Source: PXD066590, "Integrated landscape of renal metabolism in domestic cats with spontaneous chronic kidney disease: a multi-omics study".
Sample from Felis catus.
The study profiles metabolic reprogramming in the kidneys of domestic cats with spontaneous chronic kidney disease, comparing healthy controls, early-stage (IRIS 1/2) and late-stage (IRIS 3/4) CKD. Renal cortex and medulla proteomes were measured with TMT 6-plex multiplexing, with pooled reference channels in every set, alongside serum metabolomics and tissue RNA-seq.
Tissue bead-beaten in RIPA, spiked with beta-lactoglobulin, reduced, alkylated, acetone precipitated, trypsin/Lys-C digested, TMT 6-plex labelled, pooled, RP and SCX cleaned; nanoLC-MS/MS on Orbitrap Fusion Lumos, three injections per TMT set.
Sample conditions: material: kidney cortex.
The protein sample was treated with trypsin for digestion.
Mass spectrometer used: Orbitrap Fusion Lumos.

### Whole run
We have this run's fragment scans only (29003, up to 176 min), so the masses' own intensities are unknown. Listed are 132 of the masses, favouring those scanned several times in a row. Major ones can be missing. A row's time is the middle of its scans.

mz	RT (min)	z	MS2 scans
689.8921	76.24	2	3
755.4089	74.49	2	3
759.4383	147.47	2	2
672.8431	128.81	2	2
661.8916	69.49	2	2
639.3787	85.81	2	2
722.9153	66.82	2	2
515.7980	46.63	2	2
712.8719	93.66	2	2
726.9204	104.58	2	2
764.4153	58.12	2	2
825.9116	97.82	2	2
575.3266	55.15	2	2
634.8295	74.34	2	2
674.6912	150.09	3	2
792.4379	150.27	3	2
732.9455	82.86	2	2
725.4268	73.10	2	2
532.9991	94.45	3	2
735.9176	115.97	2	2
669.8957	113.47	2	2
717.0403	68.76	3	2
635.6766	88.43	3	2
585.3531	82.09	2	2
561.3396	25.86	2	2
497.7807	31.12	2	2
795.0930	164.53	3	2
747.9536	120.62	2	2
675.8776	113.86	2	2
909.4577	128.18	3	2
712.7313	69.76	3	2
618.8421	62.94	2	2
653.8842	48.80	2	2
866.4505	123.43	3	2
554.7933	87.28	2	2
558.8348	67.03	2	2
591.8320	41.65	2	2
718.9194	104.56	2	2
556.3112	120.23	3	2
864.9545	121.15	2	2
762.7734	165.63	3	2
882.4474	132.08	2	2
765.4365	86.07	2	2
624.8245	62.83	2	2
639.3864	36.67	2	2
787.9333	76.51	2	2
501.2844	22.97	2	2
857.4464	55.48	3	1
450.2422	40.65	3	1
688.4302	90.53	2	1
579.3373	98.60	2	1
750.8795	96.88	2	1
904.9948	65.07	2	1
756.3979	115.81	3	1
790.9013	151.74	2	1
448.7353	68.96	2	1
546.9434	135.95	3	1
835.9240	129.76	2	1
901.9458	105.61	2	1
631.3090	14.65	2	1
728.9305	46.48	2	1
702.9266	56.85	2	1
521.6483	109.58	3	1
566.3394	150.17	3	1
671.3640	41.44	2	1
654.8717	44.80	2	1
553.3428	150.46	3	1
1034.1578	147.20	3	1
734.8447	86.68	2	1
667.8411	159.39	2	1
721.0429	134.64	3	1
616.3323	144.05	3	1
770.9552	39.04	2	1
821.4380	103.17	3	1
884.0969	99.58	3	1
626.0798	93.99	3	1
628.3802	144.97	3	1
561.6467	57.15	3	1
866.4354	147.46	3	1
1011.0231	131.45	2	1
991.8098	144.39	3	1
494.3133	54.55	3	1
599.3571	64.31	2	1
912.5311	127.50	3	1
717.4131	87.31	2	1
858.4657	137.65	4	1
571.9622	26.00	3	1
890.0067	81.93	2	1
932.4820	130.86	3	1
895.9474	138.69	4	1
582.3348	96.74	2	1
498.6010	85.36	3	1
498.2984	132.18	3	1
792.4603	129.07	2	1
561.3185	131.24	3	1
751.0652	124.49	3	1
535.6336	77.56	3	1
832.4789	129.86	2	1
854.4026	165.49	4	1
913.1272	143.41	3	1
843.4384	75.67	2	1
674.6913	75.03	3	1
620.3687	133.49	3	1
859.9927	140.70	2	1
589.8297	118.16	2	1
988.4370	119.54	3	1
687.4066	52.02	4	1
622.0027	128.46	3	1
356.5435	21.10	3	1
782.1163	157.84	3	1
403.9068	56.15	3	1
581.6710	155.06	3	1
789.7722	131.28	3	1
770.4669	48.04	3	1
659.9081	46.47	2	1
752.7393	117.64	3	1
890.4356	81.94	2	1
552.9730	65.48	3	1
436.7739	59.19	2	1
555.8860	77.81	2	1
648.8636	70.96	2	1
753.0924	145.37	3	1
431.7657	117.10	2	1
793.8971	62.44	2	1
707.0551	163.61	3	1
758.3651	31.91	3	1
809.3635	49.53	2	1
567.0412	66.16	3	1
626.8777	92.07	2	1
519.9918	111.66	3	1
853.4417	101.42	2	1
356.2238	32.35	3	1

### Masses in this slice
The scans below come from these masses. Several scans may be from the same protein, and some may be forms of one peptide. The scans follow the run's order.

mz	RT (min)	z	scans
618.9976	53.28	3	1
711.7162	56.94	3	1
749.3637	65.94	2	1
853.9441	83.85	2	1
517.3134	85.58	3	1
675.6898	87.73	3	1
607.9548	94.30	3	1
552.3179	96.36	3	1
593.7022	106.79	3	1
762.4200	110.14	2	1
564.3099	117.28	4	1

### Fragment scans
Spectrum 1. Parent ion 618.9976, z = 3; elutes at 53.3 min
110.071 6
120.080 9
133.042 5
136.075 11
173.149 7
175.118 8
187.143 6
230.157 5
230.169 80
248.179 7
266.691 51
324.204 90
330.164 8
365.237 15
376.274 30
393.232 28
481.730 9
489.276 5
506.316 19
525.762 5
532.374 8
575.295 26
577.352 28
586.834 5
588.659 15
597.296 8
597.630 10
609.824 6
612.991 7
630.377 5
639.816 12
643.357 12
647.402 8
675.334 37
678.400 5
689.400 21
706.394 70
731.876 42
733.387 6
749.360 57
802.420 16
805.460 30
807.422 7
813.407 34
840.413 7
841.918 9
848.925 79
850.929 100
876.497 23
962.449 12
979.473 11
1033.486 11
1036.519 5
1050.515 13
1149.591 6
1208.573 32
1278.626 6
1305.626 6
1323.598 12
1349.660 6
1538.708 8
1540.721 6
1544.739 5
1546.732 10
Marked peaks:
y1 +K[+229.1629] 376.27
y2 +R 532.37
y2(2+) 266.69
y3 +D 647.40
y3(2+) 324.20
y6 +C[+57.0215]GD 979.47
y7 +A 1050.52
y7(2+) 525.76
y8 +V 1149.59
y8(2+) 575.30
y9 +E 1278.63
y9(2+) 639.82
y10 +A 1349.66
y10(2+) 675.33
y11(2+) +L 731.88
b1 +[+229.1629]-Y 393.23
b2 +L 506.32
b3 +A 577.35
b4 +E 706.39
b5 +V 805.46
b6 +A 876.50
b7 +C[+57.0215] 1036.52
b9 +GD 1208.57
b10 +D 1323.60
y3-17 630.38
y5-17 802.42
y6-17 962.45
y6-17(2+) 481.73
y7-17 1033.49
a1 365.24
a4 678.40
p-18(3+) 612.99
imm(C(cam)) 133.04
imm(Y) 136.08
cleaved tag 230.17
Proposed peptide: [+229.1629]-YLAEVAC[+57.0215]GDDRK[+229.1629] (near certain, 99%)
Source protein: 14-3-3 protein theta (YWHAB, A0ABI7VTP6)

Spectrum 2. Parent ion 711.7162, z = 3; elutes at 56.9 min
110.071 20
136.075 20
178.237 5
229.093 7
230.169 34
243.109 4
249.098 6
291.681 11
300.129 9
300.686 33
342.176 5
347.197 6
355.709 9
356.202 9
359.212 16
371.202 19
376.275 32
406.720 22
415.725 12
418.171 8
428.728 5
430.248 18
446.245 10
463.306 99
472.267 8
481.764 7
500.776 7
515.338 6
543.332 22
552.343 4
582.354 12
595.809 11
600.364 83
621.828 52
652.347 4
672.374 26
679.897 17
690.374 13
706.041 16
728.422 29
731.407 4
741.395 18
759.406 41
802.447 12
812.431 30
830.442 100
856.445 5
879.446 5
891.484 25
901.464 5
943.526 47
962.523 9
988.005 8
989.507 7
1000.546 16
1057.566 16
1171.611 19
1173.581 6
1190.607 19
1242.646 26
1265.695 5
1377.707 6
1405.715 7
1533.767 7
Marked peaks:
y1 +K[+229.1629] 376.28
y2 +S 463.31
y3 +H 600.36
y3(2+) 300.69
y4 +Q 728.42
y5 +Y 891.48
y5(2+) 446.25
y6 +A 962.52
y6(2+) 481.76
y9 +GGN 1190.61
y9(2+) 595.81
y10(2+) +I 652.35
b1 +[+229.1629]-E 359.21
b2 +A 430.25
b3 +I 543.33
b4 +E 672.37
b5 +S 759.41
b6 +A 830.44
b7 +I 943.53
b8 +G 1000.55
b9 +G 1057.57
b10 +N 1171.61
b11 +A 1242.65
b12 +Y 1405.72
b13 +Q 1533.77
y3-18 582.35
y3-18(2+) 291.68
y4-18(2+) 355.71
y4-17(2+) 356.20
y9-17 1173.58
b5-18 741.40
b6-18 812.43
a3 515.34
a5 731.41
a6 802.45
a12 1377.71
p-17(3+) 706.04
int(GGN) 229.09
int(GNA) 243.11
int(GGNA) 300.13
int(IGGN) 342.18
imm(H) 110.07
imm(Y) 136.08
cleaved tag 230.17
Proposed peptide: [+229.1629]-EAIESAIGGNAYQHSK[+229.1629] (near certain, 99%)
Source protein: Dynein light chain Tctex-type 1 (DYNLT1, A0ABI7Y888)

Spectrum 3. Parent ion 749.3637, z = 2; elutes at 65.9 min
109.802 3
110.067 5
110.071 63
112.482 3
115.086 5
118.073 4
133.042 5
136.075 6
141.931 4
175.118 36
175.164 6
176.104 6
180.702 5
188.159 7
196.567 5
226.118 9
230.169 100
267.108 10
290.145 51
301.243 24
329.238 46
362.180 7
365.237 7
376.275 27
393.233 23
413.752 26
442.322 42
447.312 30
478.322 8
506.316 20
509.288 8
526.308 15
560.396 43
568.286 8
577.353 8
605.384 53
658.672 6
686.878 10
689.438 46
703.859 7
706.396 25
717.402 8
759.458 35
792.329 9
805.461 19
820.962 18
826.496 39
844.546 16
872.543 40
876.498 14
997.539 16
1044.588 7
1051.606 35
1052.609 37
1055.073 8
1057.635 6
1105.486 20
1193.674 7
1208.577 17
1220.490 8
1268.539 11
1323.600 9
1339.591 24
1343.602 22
Compared with scan 1, this peptide measures about 357.26 Da lighter. The peaks in common include that scan's b1, b2, b3, b4, b5, b6, b9 and b10. Moved by the same mass: scan 1's y2 to 175.12 (y1 here), y3 to 290.15 (y2 here), y8 to 792.33 (y7 here).
Marked peaks:
y1 +R 175.12
y2 +D 290.15
y7 792.33
y10 +LAE 1105.49
b1 +[+229.1629]-Y 393.23
b2 +L 506.32
b3 +A 577.35
b4 +E 706.40
b5 +V 805.46
b6 +A 876.50
b9 +C[+57.0215]GD 1208.58
b10 +D 1323.60
a1 365.24
a2 478.32
imm(C(cam)) 133.04
imm(Y) 136.08
cleaved tag 230.17
Proposed peptide: [+229.1629]-YLAEVAC[+57.0215]GDDR (near certain, 99%)
Source protein: 14-3-3 protein theta (YWHAB, A0ABI7VTP6)

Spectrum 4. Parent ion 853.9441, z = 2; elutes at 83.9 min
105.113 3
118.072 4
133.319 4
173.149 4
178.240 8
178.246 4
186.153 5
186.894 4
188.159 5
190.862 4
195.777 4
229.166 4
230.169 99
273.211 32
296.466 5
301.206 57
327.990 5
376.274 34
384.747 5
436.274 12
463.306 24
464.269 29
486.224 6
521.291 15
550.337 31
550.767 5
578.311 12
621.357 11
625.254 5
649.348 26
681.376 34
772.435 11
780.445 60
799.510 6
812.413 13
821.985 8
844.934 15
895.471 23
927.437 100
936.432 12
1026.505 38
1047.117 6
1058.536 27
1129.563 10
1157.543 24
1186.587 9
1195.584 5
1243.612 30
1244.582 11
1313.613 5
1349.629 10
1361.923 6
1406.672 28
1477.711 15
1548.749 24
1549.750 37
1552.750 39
Marked peaks:
y1 +K[+229.1629] 376.27
y2 +S 463.31
y3 +S 550.34
y4 +M 681.38
y5 +V 780.45
y6 +D 895.47
y7 +Y 1058.54
y8 +A 1129.56
y9 +G 1186.59
y10 +G 1243.61
y11 +Y 1406.67
b1 +[+229.1629]-A 301.21
b2 +Y 464.27
b3 +G 521.29
b4 +G 578.31
b5 +A 649.35
b6 +Y 812.41
b7 +D 927.44
b8 +V 1026.51
b9 +M 1157.54
b10 +S 1244.58
a1 273.21
a2 436.27
a5 621.36
p-18(2+) 844.93
cleaved tag 230.17
Proposed peptide: [+229.1629]-AYGGAYDVMSSK[+229.1629] (near certain, 99%)
Source protein: Propionyl-CoA carboxylase beta chain, mitochondrial (PCCB, A0ABI7ZI80)

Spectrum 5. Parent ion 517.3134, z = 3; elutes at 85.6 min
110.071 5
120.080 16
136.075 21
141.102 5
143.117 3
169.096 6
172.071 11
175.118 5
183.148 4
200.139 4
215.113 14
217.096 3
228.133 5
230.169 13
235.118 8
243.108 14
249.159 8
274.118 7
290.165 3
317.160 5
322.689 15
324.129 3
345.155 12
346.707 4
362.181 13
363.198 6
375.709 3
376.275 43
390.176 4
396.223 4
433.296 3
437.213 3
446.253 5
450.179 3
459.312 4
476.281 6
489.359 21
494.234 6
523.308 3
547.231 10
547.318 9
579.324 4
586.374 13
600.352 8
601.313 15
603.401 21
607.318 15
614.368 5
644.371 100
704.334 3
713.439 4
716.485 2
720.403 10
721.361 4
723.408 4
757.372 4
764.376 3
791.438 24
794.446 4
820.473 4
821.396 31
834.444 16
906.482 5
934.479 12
Marked peaks:
y1 +K[+229.1629] 376.28
y2 +L 489.36
y3 +N 603.40
y4 +I 716.49
b3 +GIG 228.13
b5 +HE 494.23
b6 +I 607.32
b7 +I 720.40
b8 +N 834.44
y3-17 586.37
a2 143.12
a3 200.14
a6 579.32
int(GHE) 324.13
int(IGHE) 437.21
imm(H) 110.07
cleaved tag 230.17
Proposed peptide: GIGHEIININLK[+229.1629] (near certain, 99%)
Source protein: Glutathione-dependent dehydroascorbate reductase (GSTO1, A0ABI7VZB1)

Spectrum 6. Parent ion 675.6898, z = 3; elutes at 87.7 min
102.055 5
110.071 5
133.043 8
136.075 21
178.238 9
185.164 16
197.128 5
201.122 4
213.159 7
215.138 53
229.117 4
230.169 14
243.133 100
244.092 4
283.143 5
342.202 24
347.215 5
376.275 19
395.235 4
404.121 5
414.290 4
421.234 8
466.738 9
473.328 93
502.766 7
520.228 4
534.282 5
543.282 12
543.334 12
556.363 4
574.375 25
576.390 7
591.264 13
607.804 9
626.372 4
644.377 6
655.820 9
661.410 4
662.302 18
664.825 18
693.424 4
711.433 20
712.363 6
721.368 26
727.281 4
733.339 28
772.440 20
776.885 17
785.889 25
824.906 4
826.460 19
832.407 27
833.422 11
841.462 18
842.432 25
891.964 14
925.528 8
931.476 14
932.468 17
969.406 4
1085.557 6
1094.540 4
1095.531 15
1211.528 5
Marked peaks:
y1 +K[+229.1629] 376.28
y2 +P 473.33
y3 +T 574.38
y4 +H 711.43
y5 +D 826.46
y6 +V 925.53
y7 +C[+57.0215] 1085.56
y7(2+) 543.28
y8(2+) +E 607.80
y9(2+) +N 664.83
y10(2+) +L 721.37
y11(2+) +E 785.89
y12(2+) +L 842.43
y13(2+) +V 891.96
b2 +LE 243.13
b3 +V 342.20
y3-18 556.36
y4-18 693.42
y4-18(2+) 347.22
y7-18(2+) 534.28
y9-18(2+) 655.82
y10-18(2+) 712.36
y12-18(2+) 833.42
a2 215.14
int(VL-28) 185.16
int(EV-28) 201.12
int(VL) 213.16
int(EV) 229.12
int(NE) 244.09
int(NEC[+57.0215]) 404.12
imm(E) 102.06
imm(H) 110.07
imm(C(cam)) 133.04
cleaved tag 230.17
Proposed peptide: LEVLELNEC[+57.0215]VDHTPK[+229.1629] (near certain, 99%)
Source protein: Glutathione-dependent dehydroascorbate reductase (GSTO1, A0ABI7VZB1)

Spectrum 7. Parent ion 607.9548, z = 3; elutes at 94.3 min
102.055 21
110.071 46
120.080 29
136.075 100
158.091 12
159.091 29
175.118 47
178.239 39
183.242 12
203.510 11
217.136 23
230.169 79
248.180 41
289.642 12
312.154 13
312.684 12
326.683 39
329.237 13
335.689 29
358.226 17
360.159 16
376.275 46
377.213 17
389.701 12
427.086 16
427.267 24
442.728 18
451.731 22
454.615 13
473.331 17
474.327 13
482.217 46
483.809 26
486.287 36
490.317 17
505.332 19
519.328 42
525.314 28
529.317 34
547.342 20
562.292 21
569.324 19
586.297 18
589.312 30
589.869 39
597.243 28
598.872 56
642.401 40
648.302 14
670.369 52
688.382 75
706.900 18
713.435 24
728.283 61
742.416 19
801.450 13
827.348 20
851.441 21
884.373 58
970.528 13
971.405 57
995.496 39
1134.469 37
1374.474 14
Marked peaks:
y1 +R 175.12
y3 +C[+57.0215]F 482.22
y4 +D 597.24
y5 +M 728.28
y6 +V 827.35
y7 +G 884.37
y8 +S 971.41
y9 +Y 1134.47
b2 +[+229.1629]-AG 358.23
b3 +Q 486.29
b5 +TT 688.38
b6 +Y 851.44
b8 +SG 995.50
y1-17 158.09
b4-18 569.32
b5-18 670.37
imm(F) 120.08
imm(Y) 136.08
cleaved tag 230.17
Proposed peptide: [+229.1629]-AGQTTYSGVMDC[+57.0215]FR (near certain, 99%)
Source protein: EF-hand domain-containing protein (SLC25A13, A0ABI7WB65)

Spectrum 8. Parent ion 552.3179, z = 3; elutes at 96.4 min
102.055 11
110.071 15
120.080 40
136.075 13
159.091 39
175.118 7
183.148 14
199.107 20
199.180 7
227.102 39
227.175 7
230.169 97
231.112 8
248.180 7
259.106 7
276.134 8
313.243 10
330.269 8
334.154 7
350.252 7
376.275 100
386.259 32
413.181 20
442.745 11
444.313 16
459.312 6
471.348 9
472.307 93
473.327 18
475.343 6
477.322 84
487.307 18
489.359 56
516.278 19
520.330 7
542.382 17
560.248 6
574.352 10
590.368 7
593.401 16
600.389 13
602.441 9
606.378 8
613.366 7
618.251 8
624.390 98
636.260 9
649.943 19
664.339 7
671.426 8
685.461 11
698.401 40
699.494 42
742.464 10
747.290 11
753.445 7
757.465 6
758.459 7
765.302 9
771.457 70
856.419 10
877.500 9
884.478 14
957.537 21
Marked peaks:
y1 +K[+229.1629] 376.28
y2 +T 477.32
y3 +F 624.39
y4 +F 771.46
y5 +W 957.54
b2 +NK[+229.1629] 472.31
b4 +PE 698.40
b5 +W 884.48
b5(2+) 442.75
b6(2+) +F 516.28
y2-18 459.31
y3-18 606.38
y4-18 753.45
a2 444.31
int(PE-28) 199.11
int(PE) 227.10
int(WF) 334.15
int(PEW) 413.18
int(PEWF) 560.25
imm(E) 102.06
imm(F) 120.08
imm(W) 159.09
cleaved tag 230.17
Proposed peptide: NK[+229.1629]PEWFFTK[+229.1629] (near certain, 99%)
Source protein: Glutathione-dependent dehydroascorbate reductase (GSTO1, A0ABI7VZB1)

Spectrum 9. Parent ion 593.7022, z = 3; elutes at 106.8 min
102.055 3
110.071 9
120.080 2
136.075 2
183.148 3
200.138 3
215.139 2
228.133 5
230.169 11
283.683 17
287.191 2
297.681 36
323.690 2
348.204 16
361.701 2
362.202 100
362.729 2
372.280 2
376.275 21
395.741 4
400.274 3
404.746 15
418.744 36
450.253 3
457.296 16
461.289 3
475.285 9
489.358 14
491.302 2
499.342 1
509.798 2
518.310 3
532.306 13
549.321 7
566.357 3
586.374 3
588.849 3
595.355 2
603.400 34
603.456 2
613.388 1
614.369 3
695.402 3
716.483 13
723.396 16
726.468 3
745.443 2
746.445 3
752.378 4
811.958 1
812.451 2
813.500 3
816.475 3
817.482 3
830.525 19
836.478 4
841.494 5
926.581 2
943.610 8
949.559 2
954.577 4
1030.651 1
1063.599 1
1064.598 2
Against scan 5, the neutral mass is about 229.17 Da heavier. Shared peaks include that scan's y1, y2, y3 and y4. Shifted by that mass: scan 5's b3 to 457.30, b5 to 723.40, b6 to 836.48, b7 to 949.56, b8 to 1063.60.
Marked peaks:
y1 +K[+229.1629] 376.28
y2 +L 489.36
y3 +N 603.40
y4 +I 716.48
y5 +N 830.53
y6 +I 943.61
b1 +[+229.1629]-G 287.19
b2 +I 400.27
b3 +G 457.30
b4(2+) +H 297.68
b5 +E 723.40
b5(2+) 362.20
b6 +I 836.48
b6(2+) 418.74
b7 +I 949.56
b7(2+) 475.29
b8 +N 1063.60
b8(2+) 532.31
b9(2+) +I 588.85
y3-17 586.37
y5-17 813.50
y6-17 926.58
a2 372.28
a5 695.40
int(IN-28) 200.14
int(IN) 228.13
imm(E) 102.06
imm(H) 110.07
cleaved tag 230.17
b8 13C 1064.60
Proposed peptide: [+229.1629]-GIGHEIININLK[+229.1629] (near certain, 99%)
Source protein: Glutathione-dependent dehydroascorbate reductase (GSTO1, A0ABI7VZB1)

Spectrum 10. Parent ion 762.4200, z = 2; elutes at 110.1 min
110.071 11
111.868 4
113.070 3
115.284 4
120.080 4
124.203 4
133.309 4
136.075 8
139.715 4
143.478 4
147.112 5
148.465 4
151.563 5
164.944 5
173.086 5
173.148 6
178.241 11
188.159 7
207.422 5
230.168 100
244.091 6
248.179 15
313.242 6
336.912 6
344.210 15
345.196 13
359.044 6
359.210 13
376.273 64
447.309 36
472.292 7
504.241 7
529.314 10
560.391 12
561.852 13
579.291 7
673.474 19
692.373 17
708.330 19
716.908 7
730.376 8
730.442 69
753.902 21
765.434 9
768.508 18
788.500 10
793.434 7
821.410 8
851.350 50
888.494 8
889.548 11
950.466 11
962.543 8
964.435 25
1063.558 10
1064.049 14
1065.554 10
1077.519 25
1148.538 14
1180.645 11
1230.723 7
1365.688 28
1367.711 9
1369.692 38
Marked peaks:
y1 +K[+229.1629] 376.27
y2 +A 447.31
y3 +L 560.39
y4 +L 673.47
y5 +D 788.50
y6 +T 889.55
b1 +[+229.1629]-N 344.21
b2 +C[+57.0215] 504.24
b5 +MTD 851.35
b6 +L 964.44
b7 +L 1077.52
p-17(2+) 753.90
cleaved tag 230.17
Proposed peptide: [+229.1629]-NC[+57.0215]MTDLLAK[+229.1629] (near certain, 99%)
Source protein: Receptor expression-enhancing protein (REEP5, A0ABI7Z3W8)

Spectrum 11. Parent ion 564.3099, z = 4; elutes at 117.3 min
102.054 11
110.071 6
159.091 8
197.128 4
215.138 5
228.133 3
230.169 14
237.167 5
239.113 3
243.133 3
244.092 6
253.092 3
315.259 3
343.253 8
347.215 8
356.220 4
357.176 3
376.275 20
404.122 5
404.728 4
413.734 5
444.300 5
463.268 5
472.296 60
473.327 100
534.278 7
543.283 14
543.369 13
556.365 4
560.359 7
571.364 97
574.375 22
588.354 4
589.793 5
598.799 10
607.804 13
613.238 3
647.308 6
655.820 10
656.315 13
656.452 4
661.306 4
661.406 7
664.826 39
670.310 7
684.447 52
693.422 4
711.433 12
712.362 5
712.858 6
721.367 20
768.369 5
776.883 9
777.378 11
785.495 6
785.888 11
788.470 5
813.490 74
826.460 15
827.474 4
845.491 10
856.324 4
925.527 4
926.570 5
Relative to scan 6, this peptide measures about 229.16 Da heavier. Recurring here: that scan's y4, y5, y6, y7(2+), y8(2+), y9(2+), y10(2+) and y11(2+). Shifted by that mass: that scan's b2 to 472.30, b3 to 571.36.
Marked peaks:
y1 +K[+229.1629] 376.28
y2 +P 473.33
y2(2+) 237.17
y3 +T 574.38
y4 +H 711.43
y4(2+) 356.22
y5 +D 826.46
y5(2+) 413.73
y6 +V 925.53
y6(2+) 463.27
y7(2+) +C[+57.0215] 543.28
y8(2+) +E 607.80
y9(2+) +N 664.83
y10(2+) +L 721.37
y11(2+) +E 785.89
b1 +[+229.1629]-L 343.25
b2 +E 472.30
b3 +V 571.36
b4 +L 684.45
b5 +E 813.49
b6 +L 926.57
y3-18 556.37
y4-18 693.42
y4-18(2+) 347.22
y5-18(2+) 404.73
y7-18(2+) 534.28
y8-18(2+) 598.80
y9-18(2+) 655.82
y9-17(2+) 656.32
y10-18(2+) 712.36
y10-17(2+) 712.86
y11-18(2+) 776.88
y11-17(2+) 777.38
a1 315.26
a2 444.30
a3 543.37
a4 656.45
a5 785.50
int(LE-28) 215.14
int(LN) 228.13
int(HT) 239.11
int(LE) 243.13
int(NE) 244.09
int(DH) 253.09
int(ELN) 357.18
int(NEC[+57.0215]) 404.12
imm(E) 102.05
imm(H) 110.07
cleaved tag 230.17
Proposed peptide: [+229.1629]-LEVLELNEC[+57.0215]VDHTPK[+229.1629] (near certain, 99%)
Source protein: Glutathione-dependent dehydroascorbate reductase (GSTO1, A0ABI7VZB1)

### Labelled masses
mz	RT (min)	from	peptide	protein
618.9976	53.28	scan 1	[+229.1629]-YLAEVAC[+57.0215]GDDRK[+229.1629]	YWHAB
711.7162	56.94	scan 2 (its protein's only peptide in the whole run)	[+229.1629]-EAIESAIGGNAYQHSK[+229.1629]	DYNLT1 (rests on one peptide)
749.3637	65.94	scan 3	[+229.1629]-YLAEVAC[+57.0215]GDDR	YWHAB
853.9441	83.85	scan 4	[+229.1629]-AYGGAYDVMSSK[+229.1629]	PCCB
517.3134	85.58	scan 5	GIGHEIININLK[+229.1629]	GSTO1
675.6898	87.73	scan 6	LEVLELNEC[+57.0215]VDHTPK[+229.1629]	GSTO1
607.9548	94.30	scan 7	[+229.1629]-AGQTTYSGVMDC[+57.0215]FR	SLC25A13
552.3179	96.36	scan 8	NK[+229.1629]PEWFFTK[+229.1629]	GSTO1
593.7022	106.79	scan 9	[+229.1629]-GIGHEIININLK[+229.1629]	GSTO1
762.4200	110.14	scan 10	[+229.1629]-NC[+57.0215]MTDLLAK[+229.1629]	REEP5
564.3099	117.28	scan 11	[+229.1629]-LEVLELNEC[+57.0215]VDHTPK[+229.1629]	GSTO1

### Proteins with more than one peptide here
- Scans 1 and 3: 2 peptides of 14-3-3 protein theta (YWHAB, A0ABI7VTP6). These scans cover residues 161-172 of its 278 residues.
- Scans 5, 6, 8, 9 and 11: 3 peptides of Glutathione-dependent dehydroascorbate reductase (GSTO1, A0ABI7VZB1). These scans cover residues 121-141 and 259-273 of its 316 residues.